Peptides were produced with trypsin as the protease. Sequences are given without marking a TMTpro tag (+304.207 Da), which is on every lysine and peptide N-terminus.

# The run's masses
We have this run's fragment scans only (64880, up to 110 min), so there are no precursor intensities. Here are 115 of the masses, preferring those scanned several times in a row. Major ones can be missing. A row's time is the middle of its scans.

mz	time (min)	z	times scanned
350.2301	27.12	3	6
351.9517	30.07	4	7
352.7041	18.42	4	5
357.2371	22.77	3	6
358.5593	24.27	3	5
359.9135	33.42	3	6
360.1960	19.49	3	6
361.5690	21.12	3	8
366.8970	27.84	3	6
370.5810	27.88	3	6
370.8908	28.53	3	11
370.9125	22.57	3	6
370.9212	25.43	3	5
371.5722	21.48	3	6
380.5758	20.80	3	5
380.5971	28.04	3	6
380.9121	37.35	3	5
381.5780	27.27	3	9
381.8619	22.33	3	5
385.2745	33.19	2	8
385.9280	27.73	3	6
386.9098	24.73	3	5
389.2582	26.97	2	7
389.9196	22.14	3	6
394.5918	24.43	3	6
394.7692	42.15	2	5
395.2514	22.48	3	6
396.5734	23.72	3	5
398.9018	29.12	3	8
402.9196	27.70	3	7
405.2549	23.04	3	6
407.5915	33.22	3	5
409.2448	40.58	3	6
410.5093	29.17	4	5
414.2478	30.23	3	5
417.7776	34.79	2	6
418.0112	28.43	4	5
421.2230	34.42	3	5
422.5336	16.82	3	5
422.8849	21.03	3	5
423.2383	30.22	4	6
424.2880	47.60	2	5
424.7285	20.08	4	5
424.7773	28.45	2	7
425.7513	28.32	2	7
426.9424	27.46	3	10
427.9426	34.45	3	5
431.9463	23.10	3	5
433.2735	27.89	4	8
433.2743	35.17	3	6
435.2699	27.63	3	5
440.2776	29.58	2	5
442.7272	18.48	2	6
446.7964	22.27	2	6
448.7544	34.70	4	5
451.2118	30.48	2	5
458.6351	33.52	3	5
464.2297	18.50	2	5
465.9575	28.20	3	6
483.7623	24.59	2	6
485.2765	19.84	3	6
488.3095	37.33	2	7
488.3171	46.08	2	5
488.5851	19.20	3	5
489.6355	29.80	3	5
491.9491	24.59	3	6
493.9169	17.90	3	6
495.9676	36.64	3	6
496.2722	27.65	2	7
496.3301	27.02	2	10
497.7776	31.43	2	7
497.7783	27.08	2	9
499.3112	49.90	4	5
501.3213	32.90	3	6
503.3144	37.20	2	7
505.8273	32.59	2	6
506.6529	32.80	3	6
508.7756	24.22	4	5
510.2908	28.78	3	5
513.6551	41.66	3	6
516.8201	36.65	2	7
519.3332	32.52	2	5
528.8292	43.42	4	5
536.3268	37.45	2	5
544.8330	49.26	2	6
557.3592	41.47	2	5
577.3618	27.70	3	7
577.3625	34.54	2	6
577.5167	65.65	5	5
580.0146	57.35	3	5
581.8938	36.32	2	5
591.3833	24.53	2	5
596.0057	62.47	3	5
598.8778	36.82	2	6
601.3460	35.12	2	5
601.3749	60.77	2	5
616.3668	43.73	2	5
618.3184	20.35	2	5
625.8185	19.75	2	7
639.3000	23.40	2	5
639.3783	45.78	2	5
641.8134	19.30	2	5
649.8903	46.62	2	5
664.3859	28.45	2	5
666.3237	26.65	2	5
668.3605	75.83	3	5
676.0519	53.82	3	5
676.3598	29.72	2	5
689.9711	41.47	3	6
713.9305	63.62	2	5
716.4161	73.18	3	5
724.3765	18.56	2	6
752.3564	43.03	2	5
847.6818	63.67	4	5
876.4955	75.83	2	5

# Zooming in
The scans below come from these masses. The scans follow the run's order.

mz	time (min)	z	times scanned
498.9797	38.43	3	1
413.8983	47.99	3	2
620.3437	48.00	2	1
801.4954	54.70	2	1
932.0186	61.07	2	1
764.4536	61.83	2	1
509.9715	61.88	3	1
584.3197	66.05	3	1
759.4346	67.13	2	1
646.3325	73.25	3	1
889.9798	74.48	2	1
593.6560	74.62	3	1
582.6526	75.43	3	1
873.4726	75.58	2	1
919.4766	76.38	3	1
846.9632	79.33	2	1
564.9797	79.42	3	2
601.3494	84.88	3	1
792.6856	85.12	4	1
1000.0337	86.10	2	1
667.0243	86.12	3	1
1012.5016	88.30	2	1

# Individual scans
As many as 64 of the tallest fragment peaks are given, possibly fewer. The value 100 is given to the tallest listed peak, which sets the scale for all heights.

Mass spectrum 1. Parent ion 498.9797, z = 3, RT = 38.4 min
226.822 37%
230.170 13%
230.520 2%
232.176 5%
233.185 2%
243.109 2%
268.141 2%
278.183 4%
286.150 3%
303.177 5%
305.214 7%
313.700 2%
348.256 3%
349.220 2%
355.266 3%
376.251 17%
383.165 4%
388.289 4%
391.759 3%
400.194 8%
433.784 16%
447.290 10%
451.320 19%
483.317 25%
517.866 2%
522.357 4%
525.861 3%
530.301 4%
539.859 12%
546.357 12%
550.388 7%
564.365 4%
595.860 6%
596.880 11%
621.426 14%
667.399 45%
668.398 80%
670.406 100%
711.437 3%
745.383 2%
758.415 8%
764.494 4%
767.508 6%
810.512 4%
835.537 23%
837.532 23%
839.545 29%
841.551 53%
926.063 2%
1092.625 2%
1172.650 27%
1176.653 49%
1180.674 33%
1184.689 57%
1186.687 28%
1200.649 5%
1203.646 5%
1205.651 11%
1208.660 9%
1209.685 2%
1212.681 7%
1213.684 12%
Marked peaks:
| m/z | ion |
|---|---|
| 303.177 | y2 +QR |
| 530.301 | y4 +IN |
| 758.415 | y6 +EV |
| 433.784 | b2++ +KE |
| 483.317 | b3++ +V |
| 539.859 | b4++ +I |
| 596.880 | b5++ +N |
| 286.150 | y2-NH3 |
| 400.194 | y3-NH3 |
| 305.214 | tag ion |
Suggested sequence: KEVINQR
How sure: fairly high, 90%

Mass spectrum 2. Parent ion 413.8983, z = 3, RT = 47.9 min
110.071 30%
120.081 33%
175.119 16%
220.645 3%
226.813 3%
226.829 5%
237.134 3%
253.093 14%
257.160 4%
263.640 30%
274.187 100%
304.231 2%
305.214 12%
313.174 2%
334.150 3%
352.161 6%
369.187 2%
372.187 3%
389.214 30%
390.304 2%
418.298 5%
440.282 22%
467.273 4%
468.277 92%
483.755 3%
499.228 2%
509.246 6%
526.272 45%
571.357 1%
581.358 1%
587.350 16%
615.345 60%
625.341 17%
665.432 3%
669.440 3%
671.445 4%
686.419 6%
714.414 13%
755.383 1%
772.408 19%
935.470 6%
Marked peaks:
| m/z | ion |
|---|---|
| 175.119 | y1 +R |
| 274.187 | y2 +V |
| 389.214 | y3 +D |
| 526.272 | y4 +H |
| 263.640 | y4++ |
| 625.341 | y5 +V |
| 313.174 | y5++ |
| 772.408 | y6 +F |
| 468.277 | b1 +Y |
| 615.345 | b2 +F |
| 714.414 | b3 +V |
| 483.755 | b5++ +HD |
| 257.160 | y2-NH3 |
| 372.187 | y3-NH3 |
| 509.246 | y4-NH3 |
| 755.383 | y6-NH3 |
| 440.282 | a1 |
| 587.350 | a2 |
| 686.419 | a3 |
| 237.134 | internal VH |
| 253.093 | internal HD |
| 352.161 | internal VHD |
| 499.228 | internal FVHD |
| 110.071 | immonium H |
| 120.081 | immonium F |
| 305.214 | tag ion |
Suggested sequence: YFVHDVR
How sure: high, 99%

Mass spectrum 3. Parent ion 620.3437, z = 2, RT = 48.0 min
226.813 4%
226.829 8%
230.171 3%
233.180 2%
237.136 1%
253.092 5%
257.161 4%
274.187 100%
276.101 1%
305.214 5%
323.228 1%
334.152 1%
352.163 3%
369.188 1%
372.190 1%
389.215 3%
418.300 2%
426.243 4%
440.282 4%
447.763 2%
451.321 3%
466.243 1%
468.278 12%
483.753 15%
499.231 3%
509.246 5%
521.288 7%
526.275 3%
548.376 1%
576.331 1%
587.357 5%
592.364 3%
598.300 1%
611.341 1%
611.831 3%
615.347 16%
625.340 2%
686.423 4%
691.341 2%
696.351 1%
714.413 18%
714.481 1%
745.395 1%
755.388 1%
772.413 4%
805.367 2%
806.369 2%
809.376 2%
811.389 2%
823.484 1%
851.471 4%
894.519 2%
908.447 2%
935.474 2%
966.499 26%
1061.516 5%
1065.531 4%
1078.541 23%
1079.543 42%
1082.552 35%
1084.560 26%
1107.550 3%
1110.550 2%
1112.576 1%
The same neutral mass as scan 2, at another charge and at about the same time. Recurring here: scan 2's b2, b3, b5++, y2, y3, y4, y5 and y6.
Marked peaks:
| m/z | ion |
|---|---|
| 274.187 | y2 +VR |
| 389.215 | y3 +D |
| 526.275 | y4 +H |
| 625.340 | y5 +V |
| 772.413 | y6 +F |
| 468.278 | b1 +Y |
| 615.347 | b2 +F |
| 714.413 | b3 +V |
| 851.471 | b4 +H |
| 426.243 | b4++ |
| 966.499 | b5 +D |
| 483.753 | b5++ |
| 257.161 | y2-NH3 |
| 372.190 | y3-NH3 |
| 509.246 | y4-NH3 |
| 755.388 | y6-NH3 |
| 440.282 | a1 |
| 587.357 | a2 |
| 686.423 | a3 |
| 823.484 | a4 |
| 611.341 | precursor-H2O++ |
| 611.831 | precursor-NH3++ |
| 237.136 | internal VH |
| 253.092 | internal HD |
| 352.163 | internal VHD |
| 499.231 | internal FVHD |
| 305.214 | tag ion |
Suggested sequence: YFVHDVR
How sure: high, 99%

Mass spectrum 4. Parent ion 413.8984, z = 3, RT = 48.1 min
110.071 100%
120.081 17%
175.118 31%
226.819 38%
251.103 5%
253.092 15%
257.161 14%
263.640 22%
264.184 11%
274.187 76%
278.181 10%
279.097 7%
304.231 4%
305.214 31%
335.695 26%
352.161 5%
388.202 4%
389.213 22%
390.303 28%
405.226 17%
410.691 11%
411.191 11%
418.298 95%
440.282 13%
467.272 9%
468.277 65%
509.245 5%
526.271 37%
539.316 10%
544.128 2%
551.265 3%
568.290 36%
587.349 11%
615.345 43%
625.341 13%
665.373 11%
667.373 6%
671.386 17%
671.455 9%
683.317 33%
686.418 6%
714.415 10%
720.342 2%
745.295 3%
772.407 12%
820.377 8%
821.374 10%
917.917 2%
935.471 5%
Same precursor as scan 2 and at about the same time. Recurring here: scan 2's b3, y1, y2, y3, y4, y4++, y5 and y6.
Marked peaks:
| m/z | ion |
|---|---|
| 175.118 | y1 +R |
| 274.187 | y2 +V |
| 389.213 | y3 +D |
| 526.271 | y4 +H |
| 263.640 | y4++ |
| 625.341 | y5 +V |
| 772.407 | y6 +F |
| 468.277 | b1 +Y |
| 615.345 | b2 +F |
| 714.415 | b3 +V |
| 257.161 | y2-NH3 |
| 509.245 | y4-NH3 |
| 440.282 | a1 |
| 587.349 | a2 |
| 686.418 | a3 |
| 253.092 | internal HD |
| 352.161 | internal VHD |
| 110.071 | immonium H |
| 120.081 | immonium F |
| 305.214 | tag ion |
Suggested sequence: YFVHDVR
How sure: high, 99%

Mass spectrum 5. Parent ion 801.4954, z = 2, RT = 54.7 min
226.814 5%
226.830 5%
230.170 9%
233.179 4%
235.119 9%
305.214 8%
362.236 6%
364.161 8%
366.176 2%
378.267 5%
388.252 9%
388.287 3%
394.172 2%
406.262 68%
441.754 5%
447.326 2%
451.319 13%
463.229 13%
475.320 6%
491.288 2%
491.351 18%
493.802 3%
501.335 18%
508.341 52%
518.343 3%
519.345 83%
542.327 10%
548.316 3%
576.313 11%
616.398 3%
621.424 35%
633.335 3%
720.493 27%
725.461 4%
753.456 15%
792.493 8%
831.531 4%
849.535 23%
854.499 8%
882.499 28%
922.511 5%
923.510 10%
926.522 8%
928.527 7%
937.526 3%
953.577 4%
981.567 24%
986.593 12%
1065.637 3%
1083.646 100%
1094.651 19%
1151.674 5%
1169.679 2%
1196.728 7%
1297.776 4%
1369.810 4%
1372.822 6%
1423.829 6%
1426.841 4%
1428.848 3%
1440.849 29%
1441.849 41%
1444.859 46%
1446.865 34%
Marked peaks:
| m/z | ion |
|---|---|
| 451.319 | y1 +K |
| 508.341 | y2 +G |
| 621.424 | y3 +I |
| 720.493 | y4 +V |
| 849.535 | y5 +E |
| 986.593 | y6 +H |
| 493.802 | y6++ |
| 1083.646 | y7 +P |
| 542.327 | y7++ |
| 1196.728 | y8 +I |
| 406.262 | b1 +T |
| 519.345 | b2 +I |
| 616.398 | b3 +P |
| 753.456 | b4 +H |
| 882.499 | b5 +E |
| 441.754 | b5++ |
| 981.567 | b6 +V |
| 491.288 | b6++ |
| 1094.651 | b7 +I |
| 1151.674 | b8 +G |
| 831.531 | y5-H2O |
| 1065.637 | y7-H2O |
| 501.335 | b2-H2O |
| 378.267 | a1 |
| 491.351 | a2 |
| 725.461 | a4 |
| 854.499 | a5 |
| 953.577 | a6 |
| 792.493 | precursor-H2O++ |
| 235.119 | internal PH |
| 364.161 | internal PHE |
| 366.176 | internal HEV |
| 463.229 | internal PHEV |
| 576.313 | internal PHEVI |
| 633.335 | internal PHEVIG |
| 305.214 | tag ion |
Suggested sequence: TIPHEVIGK
How sure: high, 99%

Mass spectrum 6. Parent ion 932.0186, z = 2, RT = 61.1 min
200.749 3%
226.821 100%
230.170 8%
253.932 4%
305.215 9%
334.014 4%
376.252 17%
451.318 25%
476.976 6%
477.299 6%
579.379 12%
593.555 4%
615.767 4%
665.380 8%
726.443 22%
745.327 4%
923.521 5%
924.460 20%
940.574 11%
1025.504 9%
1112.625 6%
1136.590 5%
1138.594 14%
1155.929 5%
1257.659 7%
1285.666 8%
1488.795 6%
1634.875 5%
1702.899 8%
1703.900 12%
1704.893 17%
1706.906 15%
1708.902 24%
Marked peaks: no assignments
Suggested sequence: no peptide assigned
Part of the spectrum fits: ATSTSGDTLFQK [z=2] - y1 451.318, b2 477.299, y2 579.379, b4 665.380, y3 726.443, b7 924.460, y5 940.574, b8 1025.504, y7 1112.625, b9 1138.594, b10 1285.666, y11 1488.795

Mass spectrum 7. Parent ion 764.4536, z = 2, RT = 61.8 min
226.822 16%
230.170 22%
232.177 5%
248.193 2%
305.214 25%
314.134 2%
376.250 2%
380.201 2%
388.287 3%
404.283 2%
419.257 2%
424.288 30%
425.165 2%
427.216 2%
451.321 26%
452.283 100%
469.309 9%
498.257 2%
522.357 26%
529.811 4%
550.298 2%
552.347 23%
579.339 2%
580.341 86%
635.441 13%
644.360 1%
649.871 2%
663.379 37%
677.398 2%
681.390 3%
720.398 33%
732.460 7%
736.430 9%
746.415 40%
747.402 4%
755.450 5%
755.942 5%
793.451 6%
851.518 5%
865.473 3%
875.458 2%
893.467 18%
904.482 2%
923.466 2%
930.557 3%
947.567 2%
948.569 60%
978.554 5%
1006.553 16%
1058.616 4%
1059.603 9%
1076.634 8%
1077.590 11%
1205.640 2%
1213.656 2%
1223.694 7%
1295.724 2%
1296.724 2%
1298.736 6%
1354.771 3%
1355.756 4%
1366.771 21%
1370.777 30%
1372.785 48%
Marked peaks:
| m/z | ion |
|---|---|
| 451.321 | y1 +K |
| 522.357 | y2 +A |
| 635.441 | y3 +I |
| 851.518 | y5 +SE |
| 948.569 | y6 +P |
| 1076.634 | y7 +Q |
| 452.283 | b1 +F |
| 580.341 | b2 +Q |
| 677.398 | b3 +P |
| 893.467 | b5 +SE |
| 1006.553 | b6 +I |
| 1077.590 | b7 +A |
| 930.557 | y6-H2O |
| 1058.616 | y7-H2O |
| 1059.603 | y7-NH3 |
| 529.811 | y7-H2O++ |
| 746.415 | b4-H2O |
| 747.402 | b4-NH3 |
| 875.458 | b5-H2O |
| 424.288 | a1 |
| 552.347 | a2 |
| 865.473 | a5 |
| 978.554 | a6 |
| 755.450 | precursor-H2O++ |
| 755.942 | precursor-NH3++ |
| 314.134 | internal PSE |
| 427.216 | internal PSEI |
| 498.257 | internal PSEIA |
| 305.214 | tag ion |
Suggested sequence: FQPSEIAK
How sure: high, 99%

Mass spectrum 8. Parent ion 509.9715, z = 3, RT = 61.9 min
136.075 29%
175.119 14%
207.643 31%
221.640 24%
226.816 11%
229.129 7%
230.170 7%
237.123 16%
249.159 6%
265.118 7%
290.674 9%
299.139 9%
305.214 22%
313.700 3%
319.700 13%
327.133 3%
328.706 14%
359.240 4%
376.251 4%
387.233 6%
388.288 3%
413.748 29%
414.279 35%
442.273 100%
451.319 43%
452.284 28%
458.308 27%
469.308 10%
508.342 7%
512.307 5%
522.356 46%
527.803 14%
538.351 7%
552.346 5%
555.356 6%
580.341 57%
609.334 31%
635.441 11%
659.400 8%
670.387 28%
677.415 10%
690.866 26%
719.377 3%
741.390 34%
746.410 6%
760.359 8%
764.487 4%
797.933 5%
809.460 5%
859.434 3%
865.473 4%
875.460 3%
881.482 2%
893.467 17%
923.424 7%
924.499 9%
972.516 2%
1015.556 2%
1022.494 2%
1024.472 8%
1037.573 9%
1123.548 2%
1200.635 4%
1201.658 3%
The same neutral mass as scan 7, in a different charge state and at about the same time. Recurring here: that scan's b1, b2, b5, y1, y2 and y3.
Marked peaks:
| m/z | ion |
|---|---|
| 451.319 | y1 +K |
| 522.356 | y2 +A |
| 635.441 | y3 +I |
| 764.487 | y4 +E |
| 452.284 | b1 +F |
| 580.341 | b2 +Q |
| 893.467 | b5 +PSE |
| 746.410 | b4-H2O |
| 875.460 | b5-H2O |
| 552.346 | a2 |
| 865.473 | a5 |
| 305.214 | tag ion |
Suggested sequence: FQPSEIAK
How sure: high, 99%

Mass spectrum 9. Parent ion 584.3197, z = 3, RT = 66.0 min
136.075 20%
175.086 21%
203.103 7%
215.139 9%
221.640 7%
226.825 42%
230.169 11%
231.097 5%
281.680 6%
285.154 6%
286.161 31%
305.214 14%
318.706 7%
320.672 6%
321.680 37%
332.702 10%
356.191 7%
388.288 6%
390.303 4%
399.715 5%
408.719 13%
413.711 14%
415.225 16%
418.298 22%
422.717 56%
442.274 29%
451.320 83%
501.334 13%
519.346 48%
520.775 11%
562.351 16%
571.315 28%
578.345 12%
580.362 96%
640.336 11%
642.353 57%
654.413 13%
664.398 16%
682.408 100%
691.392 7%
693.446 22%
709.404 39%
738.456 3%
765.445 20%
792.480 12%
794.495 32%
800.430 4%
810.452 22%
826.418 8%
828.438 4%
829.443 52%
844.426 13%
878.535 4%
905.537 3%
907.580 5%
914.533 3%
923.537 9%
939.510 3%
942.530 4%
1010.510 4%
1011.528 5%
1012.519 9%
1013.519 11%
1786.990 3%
Marked peaks:
| m/z | ion |
|---|---|
| 451.320 | y1 +K |
| 580.362 | y2 +E |
| 826.418 | y4 +DM |
| 413.711 | y4++ |
| 939.510 | y5 +L |
| 640.336 | b3 +MGF |
| 810.452 | b5 +GL |
| 923.537 | b6 +L |
| 562.351 | y2-H2O |
| 281.680 | y2-H2O++ |
| 905.537 | b6-H2O |
| 305.214 | tag ion |
Suggested sequence: MGFGLLDMEK via the M+2 peak
How sure: fairly high, 90%

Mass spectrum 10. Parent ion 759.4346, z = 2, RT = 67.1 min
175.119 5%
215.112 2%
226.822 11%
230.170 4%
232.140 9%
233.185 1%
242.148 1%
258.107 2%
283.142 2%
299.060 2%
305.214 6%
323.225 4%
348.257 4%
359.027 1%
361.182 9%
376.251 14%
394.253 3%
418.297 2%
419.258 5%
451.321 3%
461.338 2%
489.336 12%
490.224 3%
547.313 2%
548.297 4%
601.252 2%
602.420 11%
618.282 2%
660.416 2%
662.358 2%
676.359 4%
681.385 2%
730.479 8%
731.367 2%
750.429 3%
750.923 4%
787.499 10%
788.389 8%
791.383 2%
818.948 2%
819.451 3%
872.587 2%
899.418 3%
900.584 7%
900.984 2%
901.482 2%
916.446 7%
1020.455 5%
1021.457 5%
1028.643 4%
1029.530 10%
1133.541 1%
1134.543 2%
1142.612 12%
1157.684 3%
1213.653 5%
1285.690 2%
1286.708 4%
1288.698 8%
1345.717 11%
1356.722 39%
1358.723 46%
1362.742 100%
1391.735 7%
Marked peaks:
| m/z | ion |
|---|---|
| 175.119 | y1 +R |
| 232.140 | y2 +G |
| 361.182 | y3 +E |
| 490.224 | y4 +E |
| 618.282 | y5 +Q |
| 731.367 | y6 +L |
| 788.389 | y7 +G |
| 916.446 | y8 +Q |
| 1029.530 | y9 +L |
| 1142.612 | y10 +L |
| 376.251 | b1 +A |
| 489.336 | b2 +L |
| 602.420 | b3 +L |
| 730.479 | b4 +Q |
| 787.499 | b5 +G |
| 900.584 | b6 +L |
| 1028.643 | b7 +Q |
| 1157.684 | b8 +E |
| 215.112 | y2-NH3 |
| 601.252 | y5-NH3 |
| 899.418 | y8-NH3 |
| 348.257 | a1 |
| 461.338 | a2 |
| 872.587 | a6 |
| 750.429 | precursor-H2O++ |
| 750.923 | precursor-NH3++ |
| 305.214 | tag ion |
Suggested sequence: ALLQGLQEEGR
How sure: high, 99%

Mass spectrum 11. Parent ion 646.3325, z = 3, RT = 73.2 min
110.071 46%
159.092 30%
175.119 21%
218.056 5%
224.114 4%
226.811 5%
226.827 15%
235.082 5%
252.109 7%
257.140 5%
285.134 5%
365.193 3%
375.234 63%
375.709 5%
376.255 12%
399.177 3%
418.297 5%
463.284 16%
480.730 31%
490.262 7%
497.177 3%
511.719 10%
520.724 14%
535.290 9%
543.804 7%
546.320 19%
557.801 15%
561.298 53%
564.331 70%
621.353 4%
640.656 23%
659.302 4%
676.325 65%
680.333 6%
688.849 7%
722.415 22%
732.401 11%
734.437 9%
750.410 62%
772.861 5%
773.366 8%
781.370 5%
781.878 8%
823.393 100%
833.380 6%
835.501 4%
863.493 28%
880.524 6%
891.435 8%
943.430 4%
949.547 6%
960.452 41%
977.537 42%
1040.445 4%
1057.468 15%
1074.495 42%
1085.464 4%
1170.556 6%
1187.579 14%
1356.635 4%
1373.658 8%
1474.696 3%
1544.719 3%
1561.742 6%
Marked peaks:
| m/z | ion |
|---|---|
| 175.119 | y1 +R |
| 375.234 | y3 +SL |
| 490.262 | y4 +D |
| 561.298 | y5 +A |
| 676.325 | y6 +D |
| 823.393 | y7 +F |
| 960.452 | y8 +H |
| 480.730 | y8++ |
| 1074.495 | y9 +N |
| 1187.579 | y10 +L |
| 1373.658 | y11 +W |
| 1474.696 | y12 +T |
| 1561.742 | y13 +S |
| 781.370 | y13++ |
| 376.255 | b1 +A |
| 463.284 | b2 +S |
| 564.331 | b3 +T |
| 750.410 | b4 +W |
| 863.493 | b5 +L |
| 977.537 | b6 +N |
| 557.801 | b7++ +H |
| 688.849 | b9++ +FD |
| 781.878 | b11++ +AD |
| 659.302 | y6-NH3 |
| 943.430 | y8-NH3 |
| 1057.468 | y9-NH3 |
| 1170.556 | y10-NH3 |
| 1356.635 | y11-NH3 |
| 772.861 | y13-NH3++ |
| 546.320 | b3-H2O |
| 732.401 | b4-H2O |
| 680.333 | b9-NH3++ |
| 773.366 | b11-NH3++ |
| 722.415 | a4 |
| 835.501 | a5 |
| 949.547 | a6 |
| 640.656 | precursor-NH3+++ |
| 224.114 | internal NH-CO |
| 252.109 | internal NH |
| 257.140 | internal HF-CO |
| 285.134 | internal HF |
| 365.193 | internal LNH |
| 399.177 | internal NHF |
| 110.071 | immonium H |
| 159.092 | immonium W |
Suggested sequence: ASTWLNHFDADSLR
How sure: high, 99%

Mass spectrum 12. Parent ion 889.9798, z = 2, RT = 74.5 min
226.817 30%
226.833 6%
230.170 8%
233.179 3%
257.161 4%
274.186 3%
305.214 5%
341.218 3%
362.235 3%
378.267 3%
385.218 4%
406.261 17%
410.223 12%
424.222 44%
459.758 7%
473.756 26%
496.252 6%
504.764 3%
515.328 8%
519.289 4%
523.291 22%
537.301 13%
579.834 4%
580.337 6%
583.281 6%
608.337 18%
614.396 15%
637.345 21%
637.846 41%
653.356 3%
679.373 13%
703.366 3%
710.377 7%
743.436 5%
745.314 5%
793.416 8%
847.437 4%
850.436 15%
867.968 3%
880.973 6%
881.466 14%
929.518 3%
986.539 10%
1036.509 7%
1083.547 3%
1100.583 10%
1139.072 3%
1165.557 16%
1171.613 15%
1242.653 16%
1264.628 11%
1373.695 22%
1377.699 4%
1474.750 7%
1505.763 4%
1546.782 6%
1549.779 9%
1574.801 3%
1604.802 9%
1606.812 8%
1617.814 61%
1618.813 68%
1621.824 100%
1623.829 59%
Marked peaks:
| m/z | ion |
|---|---|
| 274.186 | y2 +VR |
| 515.328 | y4 +IQ |
| 614.396 | y5 +V |
| 743.436 | y6 +E |
| 929.518 | y7 +W |
| 986.539 | y8 +G |
| 1100.583 | y9 +N |
| 1171.613 | y10 +A |
| 1242.653 | y11 +A |
| 1373.695 | y12 +M |
| 406.261 | b1 +T |
| 537.301 | b2 +M |
| 608.337 | b3 +A |
| 679.373 | b4 +A |
| 793.416 | b5 +N |
| 850.436 | b6 +G |
| 1036.509 | b7 +W |
| 1165.557 | b8 +E |
| 1264.628 | b9 +V |
| 1377.699 | b10 +I |
| 1505.763 | b11 +Q |
| 257.161 | y2-NH3 |
| 385.218 | y3-NH3 |
| 1083.547 | y9-NH3 |
| 519.289 | b2-H2O |
| 378.267 | a1 |
| 580.337 | a3 |
| 880.973 | precursor-H2O++ |
| 881.466 | precursor-NH3++ |
| 341.218 | internal VIQ |
| 305.214 | tag ion |
Suggested sequence: TMAANGWEVIQVR
How sure: high, 99%

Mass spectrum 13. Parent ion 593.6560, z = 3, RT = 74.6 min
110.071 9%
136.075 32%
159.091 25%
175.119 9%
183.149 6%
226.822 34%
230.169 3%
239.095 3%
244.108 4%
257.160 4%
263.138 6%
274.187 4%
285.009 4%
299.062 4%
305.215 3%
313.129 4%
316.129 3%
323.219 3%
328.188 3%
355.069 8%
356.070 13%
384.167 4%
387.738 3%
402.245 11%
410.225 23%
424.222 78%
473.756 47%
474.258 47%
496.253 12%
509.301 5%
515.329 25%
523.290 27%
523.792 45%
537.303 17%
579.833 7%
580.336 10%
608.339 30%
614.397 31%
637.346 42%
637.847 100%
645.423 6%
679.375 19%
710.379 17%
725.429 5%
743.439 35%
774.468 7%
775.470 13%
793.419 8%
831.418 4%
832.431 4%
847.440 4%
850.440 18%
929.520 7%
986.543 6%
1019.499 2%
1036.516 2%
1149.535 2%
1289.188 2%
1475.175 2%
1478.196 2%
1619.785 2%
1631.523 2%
Same neutral mass as scan 12, at another charge and at about the same time. Shared peaks include that scan's b6, b7, y2, y4, y5, y6, y7 and y8.
Marked peaks:
| m/z | ion |
|---|---|
| 175.119 | y1 +R |
| 274.187 | y2 +V |
| 402.245 | y3 +Q |
| 515.329 | y4 +I |
| 614.397 | y5 +V |
| 743.439 | y6 +E |
| 929.520 | y7 +W |
| 986.543 | y8 +G |
| 537.303 | b2 +TM |
| 608.339 | b3 +A |
| 679.375 | b4 +A |
| 793.419 | b5 +N |
| 850.440 | b6 +G |
| 1036.516 | b7 +W |
| 257.160 | y2-NH3 |
| 725.429 | y6-H2O |
| 832.431 | b6-H2O |
| 1019.499 | b7-NH3 |
| 159.091 | immonium W |
| 305.215 | tag ion |
Suggested sequence: TMAANGWEVIQVR
How sure: high, 99%

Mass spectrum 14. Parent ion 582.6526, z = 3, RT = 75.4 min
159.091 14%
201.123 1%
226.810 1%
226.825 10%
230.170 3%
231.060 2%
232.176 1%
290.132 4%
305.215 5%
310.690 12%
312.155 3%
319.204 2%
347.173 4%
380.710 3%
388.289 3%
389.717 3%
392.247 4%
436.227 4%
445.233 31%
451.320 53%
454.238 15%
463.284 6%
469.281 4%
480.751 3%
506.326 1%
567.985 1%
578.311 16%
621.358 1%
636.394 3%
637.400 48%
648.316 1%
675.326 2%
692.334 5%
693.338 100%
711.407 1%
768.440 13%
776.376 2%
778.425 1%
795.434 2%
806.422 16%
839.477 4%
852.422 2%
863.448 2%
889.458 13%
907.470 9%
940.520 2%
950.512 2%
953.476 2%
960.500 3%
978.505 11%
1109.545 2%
Marked peaks:
| m/z | ion |
|---|---|
| 451.320 | y1 +K |
| 637.400 | y2 +W |
| 319.204 | y2++ |
| 768.440 | y3 +M |
| 839.477 | y4 +A |
| 940.520 | y5 +T |
| 392.247 | b1 +S |
| 463.284 | b2 +A |
| 578.311 | b3 +D |
| 693.338 | b4 +D |
| 806.422 | b5 +I |
| 907.470 | b6 +T |
| 978.505 | b7 +A |
| 1109.545 | b8 +M |
| 310.690 | y2-NH3++ |
| 675.326 | b4-H2O |
| 889.458 | b6-H2O |
| 960.500 | b7-H2O |
| 778.425 | a5 |
| 950.512 | a7 |
| 231.060 | internal DD |
| 159.091 | immonium W |
| 305.215 | tag ion |
Suggested sequence: SADDITAMWK
How sure: high, 99%

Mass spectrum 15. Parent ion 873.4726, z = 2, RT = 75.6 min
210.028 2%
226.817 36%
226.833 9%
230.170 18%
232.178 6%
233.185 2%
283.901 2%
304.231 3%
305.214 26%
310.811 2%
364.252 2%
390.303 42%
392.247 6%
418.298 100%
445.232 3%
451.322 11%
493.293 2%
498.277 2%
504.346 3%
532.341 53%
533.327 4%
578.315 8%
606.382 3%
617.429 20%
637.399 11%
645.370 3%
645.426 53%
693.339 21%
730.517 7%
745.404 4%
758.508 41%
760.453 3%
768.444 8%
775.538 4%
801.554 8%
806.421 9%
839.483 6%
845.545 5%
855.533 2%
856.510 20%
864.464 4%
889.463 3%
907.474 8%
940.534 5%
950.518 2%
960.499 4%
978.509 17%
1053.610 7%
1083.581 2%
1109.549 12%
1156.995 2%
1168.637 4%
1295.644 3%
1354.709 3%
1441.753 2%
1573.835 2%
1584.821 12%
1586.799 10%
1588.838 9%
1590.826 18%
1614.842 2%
The same neutral mass as scan 14, in a different charge state and at about the same time. Recurring here: scan 14's b6, b7, b8, y1, y2, y3, y4 and y5.
Marked peaks:
| m/z | ion |
|---|---|
| 451.322 | y1 +K |
| 637.399 | y2 +W |
| 768.444 | y3 +M |
| 839.483 | y4 +A |
| 940.534 | y5 +T |
| 1053.610 | y6 +I |
| 1168.637 | y7 +D |
| 1354.709 | y9 +AD |
| 392.247 | b1 +S |
| 578.315 | b3 +AD |
| 693.339 | b4 +D |
| 806.421 | b5 +I |
| 907.474 | b6 +T |
| 978.509 | b7 +A |
| 1109.549 | b8 +M |
| 1295.644 | b9 +W |
| 889.463 | b6-H2O |
| 960.499 | b7-H2O |
| 364.252 | a1 |
| 950.518 | a7 |
| 864.464 | precursor-H2O++ |
| 305.214 | tag ion |
Suggested sequence: SADDITAMWK
How sure: high, 99%

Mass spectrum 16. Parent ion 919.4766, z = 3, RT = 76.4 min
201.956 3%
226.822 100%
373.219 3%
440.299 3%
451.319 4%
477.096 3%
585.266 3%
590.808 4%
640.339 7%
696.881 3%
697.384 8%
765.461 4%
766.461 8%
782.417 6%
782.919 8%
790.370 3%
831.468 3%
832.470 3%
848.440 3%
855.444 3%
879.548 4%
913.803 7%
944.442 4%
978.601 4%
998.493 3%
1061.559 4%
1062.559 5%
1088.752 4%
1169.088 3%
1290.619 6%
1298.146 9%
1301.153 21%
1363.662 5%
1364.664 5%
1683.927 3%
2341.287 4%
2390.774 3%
Marked peaks:
| m/z | ion |
|---|---|
| 831.468 | y8 |
| 1061.559 | y10 +TE |
| 1363.662 | y13 +GNM |
| 590.808 | b8++ |
| 640.339 | b9++ +V |
| 696.881 | b10++ +I |
| 782.417 | b12++ +GN |
| 998.493 | b16++ |
| 697.384 | b10++ 13C |
| 782.919 | b12++ 13C |
| 832.470 | y8 13C |
| 1062.559 | y10 13C |
| 1364.664 | y13 13C |
Suggested sequence: SGARPEFMVIGNMTEAQATTLAR via the M+1 peak
How sure: fairly high, 90%

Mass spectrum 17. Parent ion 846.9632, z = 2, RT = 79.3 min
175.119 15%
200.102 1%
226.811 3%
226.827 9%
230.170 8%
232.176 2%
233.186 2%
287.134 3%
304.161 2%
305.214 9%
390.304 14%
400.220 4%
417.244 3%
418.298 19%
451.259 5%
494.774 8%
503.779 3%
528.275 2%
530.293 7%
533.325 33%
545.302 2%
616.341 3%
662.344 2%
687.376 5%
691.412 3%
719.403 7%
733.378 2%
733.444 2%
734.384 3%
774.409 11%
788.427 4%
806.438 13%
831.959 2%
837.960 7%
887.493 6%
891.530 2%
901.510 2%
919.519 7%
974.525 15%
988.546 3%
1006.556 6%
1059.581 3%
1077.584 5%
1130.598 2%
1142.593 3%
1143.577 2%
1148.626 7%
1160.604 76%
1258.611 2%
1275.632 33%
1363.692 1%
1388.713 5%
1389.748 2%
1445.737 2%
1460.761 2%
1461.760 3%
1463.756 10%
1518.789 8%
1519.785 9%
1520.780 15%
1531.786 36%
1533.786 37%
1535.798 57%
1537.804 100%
Marked peaks:
| m/z | ion |
|---|---|
| 175.119 | y1 +R |
| 304.161 | y2 +E |
| 417.244 | y3 +L |
| 545.302 | y4 +Q |
| 616.341 | y5 +A |
| 687.376 | y6 +A |
| 774.409 | y7 +S |
| 887.493 | y8 +L |
| 974.525 | y9 +S |
| 1160.604 | y10 +W |
| 1275.632 | y11 +D |
| 418.298 | b1 +I |
| 533.325 | b2 +D |
| 719.403 | b3 +W |
| 806.438 | b4 +S |
| 919.519 | b5 +L |
| 1006.556 | b6 +S |
| 1077.584 | b7 +A |
| 1148.626 | b8 +A |
| 287.134 | y2-NH3 |
| 400.220 | y3-NH3 |
| 528.275 | y4-NH3 |
| 1142.593 | y10-H2O |
| 1143.577 | y10-NH3 |
| 1258.611 | y11-NH3 |
| 788.427 | b4-H2O |
| 901.510 | b5-H2O |
| 988.546 | b6-H2O |
| 1059.581 | b7-H2O |
| 390.304 | a1 |
| 691.412 | a3 |
| 891.530 | a5 |
| 837.960 | precursor-H2O++ |
| 200.102 | internal AQ |
| 305.214 | tag ion |
Suggested sequence: IDWSLSAAQLER
How sure: high, 99%

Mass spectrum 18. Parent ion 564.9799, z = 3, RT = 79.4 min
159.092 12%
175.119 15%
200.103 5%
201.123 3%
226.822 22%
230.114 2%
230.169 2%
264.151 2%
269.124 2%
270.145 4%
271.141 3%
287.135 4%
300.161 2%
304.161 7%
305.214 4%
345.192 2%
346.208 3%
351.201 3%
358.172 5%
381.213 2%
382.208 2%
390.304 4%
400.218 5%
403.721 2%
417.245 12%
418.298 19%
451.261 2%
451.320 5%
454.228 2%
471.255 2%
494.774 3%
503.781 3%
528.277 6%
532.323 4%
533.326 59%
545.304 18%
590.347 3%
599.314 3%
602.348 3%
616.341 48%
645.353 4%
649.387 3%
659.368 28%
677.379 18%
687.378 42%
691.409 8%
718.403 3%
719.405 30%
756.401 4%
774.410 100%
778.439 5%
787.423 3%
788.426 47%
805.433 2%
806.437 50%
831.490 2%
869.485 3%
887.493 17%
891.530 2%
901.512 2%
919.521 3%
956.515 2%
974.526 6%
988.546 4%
Same neutral mass as scan 17, in a different charge state and at about the same time. The peaks in common include scan 17's y2, y3, y4, y5, y6, y7, y8 and y9.
Marked peaks:
| m/z | ion |
|---|---|
| 175.119 | y1 +R |
| 304.161 | y2 +E |
| 417.245 | y3 +L |
| 545.304 | y4 +Q |
| 616.341 | y5 +A |
| 687.378 | y6 +A |
| 774.410 | y7 +S |
| 887.493 | y8 +L |
| 974.526 | y9 +S |
| 418.298 | b1 +I |
| 533.326 | b2 +D |
| 719.405 | b3 +W |
| 806.437 | b4 +S |
| 919.521 | b5 +L |
| 287.135 | y2-NH3 |
| 400.218 | y3-NH3 |
| 528.277 | y4-NH3 |
| 264.151 | y4-H2O++ |
| 599.314 | y5-NH3 |
| 300.161 | y5-NH3++ |
| 756.401 | y7-H2O |
| 869.485 | y8-H2O |
| 956.515 | y9-H2O |
| 788.426 | b4-H2O |
| 901.512 | b5-H2O |
| 988.546 | b6-H2O |
| 390.304 | a1 |
| 691.409 | a3 |
| 778.439 | a4 |
| 891.530 | a5 |
| 200.103 | internal AQ |
| 201.123 | internal SL |
| 230.114 | internal SAA |
| 271.141 | internal AAQ |
| 358.172 | internal SAAQ |
| 159.092 | immonium W |
| 305.214 | tag ion |
Suggested sequence: IDWSLSAAQLER
How sure: high, 99%

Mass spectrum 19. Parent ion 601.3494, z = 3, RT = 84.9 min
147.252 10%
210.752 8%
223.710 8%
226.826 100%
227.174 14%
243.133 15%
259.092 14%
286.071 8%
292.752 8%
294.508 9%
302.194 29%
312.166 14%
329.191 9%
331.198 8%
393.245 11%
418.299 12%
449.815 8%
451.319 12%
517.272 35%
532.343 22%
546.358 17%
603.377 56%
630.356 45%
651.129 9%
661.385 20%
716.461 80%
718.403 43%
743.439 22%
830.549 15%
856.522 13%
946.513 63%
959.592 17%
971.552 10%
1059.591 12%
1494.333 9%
Marked peaks:
| m/z | ion |
|---|---|
| 329.191 | y3 +PGR |
| 517.272 | y5 +ST |
| 630.356 | y6 +I |
| 743.439 | y7 +L |
| 856.522 | y8 +I |
| 971.552 | y9 +D |
| 418.299 | b1 +L |
| 546.358 | b2 +Q |
| 661.385 | b3 +D |
| 718.403 | b4 +G |
| 946.513 | b6 +ID |
| 1059.591 | b7 +I |
| 312.166 | y3-NH3 |
| 227.174 | internal IL |
Suggested sequence: LQDGIDILISTPGR
How sure: high, 99%

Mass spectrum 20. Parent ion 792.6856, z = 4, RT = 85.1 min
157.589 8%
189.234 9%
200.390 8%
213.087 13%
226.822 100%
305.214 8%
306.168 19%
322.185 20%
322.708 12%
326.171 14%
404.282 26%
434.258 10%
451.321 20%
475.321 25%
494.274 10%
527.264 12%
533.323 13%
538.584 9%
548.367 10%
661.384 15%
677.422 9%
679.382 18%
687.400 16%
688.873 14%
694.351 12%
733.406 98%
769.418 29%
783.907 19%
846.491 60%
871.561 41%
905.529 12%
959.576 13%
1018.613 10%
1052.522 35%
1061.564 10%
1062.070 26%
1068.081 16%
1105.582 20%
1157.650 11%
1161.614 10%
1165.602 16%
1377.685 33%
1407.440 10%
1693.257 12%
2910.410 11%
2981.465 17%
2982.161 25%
Marked peaks:
| m/z | ion |
|---|---|
| 494.274 | y4 |
| 694.351 | y6 +AE |
| 1052.522 | y9 +PNF |
| 1165.602 | y10 +L |
| 1377.685 | y12 +PD |
| 1061.564 | y16++ |
| 1161.614 | y18++ +IS |
| 404.282 | b1 +V |
| 533.323 | b2 +E |
| 733.406 | b4 +AE |
| 846.491 | b5 +I |
| 959.576 | b6 +I |
| 326.171 | internal PDL |
| 305.214 | tag ion |
Suggested sequence: VEAEIISPNKTPDLPNFAETFAR
How sure: high, 99%

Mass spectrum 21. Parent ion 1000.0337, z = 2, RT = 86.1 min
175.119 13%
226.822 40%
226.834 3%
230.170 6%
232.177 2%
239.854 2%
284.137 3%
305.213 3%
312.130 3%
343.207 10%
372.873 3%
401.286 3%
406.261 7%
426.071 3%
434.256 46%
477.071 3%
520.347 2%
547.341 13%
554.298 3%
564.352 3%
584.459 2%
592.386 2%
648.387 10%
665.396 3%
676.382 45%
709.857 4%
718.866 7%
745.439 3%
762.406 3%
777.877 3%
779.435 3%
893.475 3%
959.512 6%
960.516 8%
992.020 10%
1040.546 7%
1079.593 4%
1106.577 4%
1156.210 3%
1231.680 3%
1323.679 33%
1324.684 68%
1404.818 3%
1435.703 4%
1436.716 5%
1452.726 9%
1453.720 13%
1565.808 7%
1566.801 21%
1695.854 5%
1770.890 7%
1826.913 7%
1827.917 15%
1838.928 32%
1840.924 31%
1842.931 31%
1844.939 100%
Marked peaks:
| m/z | ion |
|---|---|
| 175.119 | y1 +R |
| 401.286 | y3 +IL |
| 564.352 | y4 +Y |
| 665.396 | y5 +T |
| 779.435 | y6 +N |
| 893.475 | y7 +N |
| 1040.546 | y8 +F |
| 1323.679 | y10 +PW |
| 1452.726 | y11 +E |
| 1565.808 | y12 +I |
| 434.256 | b1 +E |
| 547.341 | b2 +I |
| 676.382 | b3 +E |
| 959.512 | b5 +PW |
| 1106.577 | b6 +F |
| 1435.703 | b9 +NNT |
| 762.406 | y6-NH3 |
| 406.261 | a1 |
| 648.387 | a3 |
| 305.213 | tag ion |
| 1436.716 | b9 13C |
| 1453.720 | y11 13C |
Suggested sequence: EIEPWFNNTYILR
How sure: high, 99%

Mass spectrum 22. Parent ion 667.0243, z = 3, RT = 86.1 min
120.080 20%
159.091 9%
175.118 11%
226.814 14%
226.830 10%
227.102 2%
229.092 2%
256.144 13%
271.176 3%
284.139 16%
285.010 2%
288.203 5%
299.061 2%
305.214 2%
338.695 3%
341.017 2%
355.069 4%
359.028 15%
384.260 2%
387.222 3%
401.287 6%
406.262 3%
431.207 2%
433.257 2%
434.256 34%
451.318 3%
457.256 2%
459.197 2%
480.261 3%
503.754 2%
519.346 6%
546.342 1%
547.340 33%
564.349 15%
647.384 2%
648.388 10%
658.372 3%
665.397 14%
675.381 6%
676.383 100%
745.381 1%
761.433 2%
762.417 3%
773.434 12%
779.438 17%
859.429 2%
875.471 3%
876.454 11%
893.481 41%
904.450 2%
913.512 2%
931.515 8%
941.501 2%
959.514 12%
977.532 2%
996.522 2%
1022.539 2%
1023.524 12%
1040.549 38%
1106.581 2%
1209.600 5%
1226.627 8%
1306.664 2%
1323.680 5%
Same neutral mass as scan 21, at another charge and at about the same time. The peaks in common include that scan's y1, y3, y4, y5, y6, y7, y8 and y10.
Marked peaks:
| m/z | ion |
|---|---|
| 175.118 | y1 +R |
| 288.203 | y2 +L |
| 401.287 | y3 +I |
| 564.349 | y4 +Y |
| 665.397 | y5 +T |
| 779.438 | y6 +N |
| 893.481 | y7 +N |
| 1040.549 | y8 +F |
| 1226.627 | y9 +W |
| 1323.680 | y10 +P |
| 434.256 | b1 +E |
| 547.340 | b2 +I |
| 676.383 | b3 +E |
| 773.434 | b4 +P |
| 959.514 | b5 +W |
| 1106.581 | b6 +F |
| 271.176 | y2-NH3 |
| 384.260 | y3-NH3 |
| 546.342 | y4-H2O |
| 647.384 | y5-H2O |
| 761.433 | y6-H2O |
| 762.417 | y6-NH3 |
| 875.471 | y7-H2O |
| 876.454 | y7-NH3 |
| 1022.539 | y8-H2O |
| 1023.524 | y8-NH3 |
| 1209.600 | y9-NH3 |
| 1306.664 | y10-NH3 |
| 658.372 | b3-H2O |
| 941.501 | b5-H2O |
| 406.262 | a1 |
| 519.346 | a2 |
| 648.388 | a3 |
| 931.515 | a5 |
| 227.102 | internal EP |
| 229.092 | internal NN |
| 256.144 | internal PW-CO |
| 284.139 | internal PW |
| 431.207 | internal PWF |
| 120.080 | immonium F |
| 159.091 | immonium W |
| 305.214 | tag ion |
Suggested sequence: EIEPWFNNTYILR
How sure: high, 99%

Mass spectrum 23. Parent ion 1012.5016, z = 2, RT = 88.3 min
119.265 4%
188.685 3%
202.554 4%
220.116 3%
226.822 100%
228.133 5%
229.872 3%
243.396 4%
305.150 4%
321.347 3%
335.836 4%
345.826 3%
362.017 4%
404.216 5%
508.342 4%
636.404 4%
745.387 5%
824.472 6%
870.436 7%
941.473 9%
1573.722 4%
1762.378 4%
Marked peaks: no assignments
Suggested sequence: unidentified

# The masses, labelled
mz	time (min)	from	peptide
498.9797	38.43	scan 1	KEVINQR
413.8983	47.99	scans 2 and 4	YFVHDVR
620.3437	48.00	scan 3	YFVHDVR
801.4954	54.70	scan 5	TIPHEVIGK
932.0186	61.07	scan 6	no label
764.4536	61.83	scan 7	FQPSEIAK
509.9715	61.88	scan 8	FQPSEIAK
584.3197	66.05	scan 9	MGFGLLDMEK via the M+2 peak
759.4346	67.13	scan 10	ALLQGLQEEGR
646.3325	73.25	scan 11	ASTWLNHFDADSLR
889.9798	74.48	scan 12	TMAANGWEVIQVR
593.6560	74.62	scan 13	TMAANGWEVIQVR
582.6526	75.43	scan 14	SADDITAMWK
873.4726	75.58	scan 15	SADDITAMWK
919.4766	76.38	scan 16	SGARPEFMVIGNMTEAQATTLAR via the M+1 peak
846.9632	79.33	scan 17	IDWSLSAAQLER
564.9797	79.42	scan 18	IDWSLSAAQLER
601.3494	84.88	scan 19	LQDGIDILISTPGR
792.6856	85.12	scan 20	VEAEIISPNKTPDLPNFAETFAR
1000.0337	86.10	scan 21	EIEPWFNNTYILR
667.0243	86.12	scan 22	EIEPWFNNTYILR
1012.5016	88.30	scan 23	no label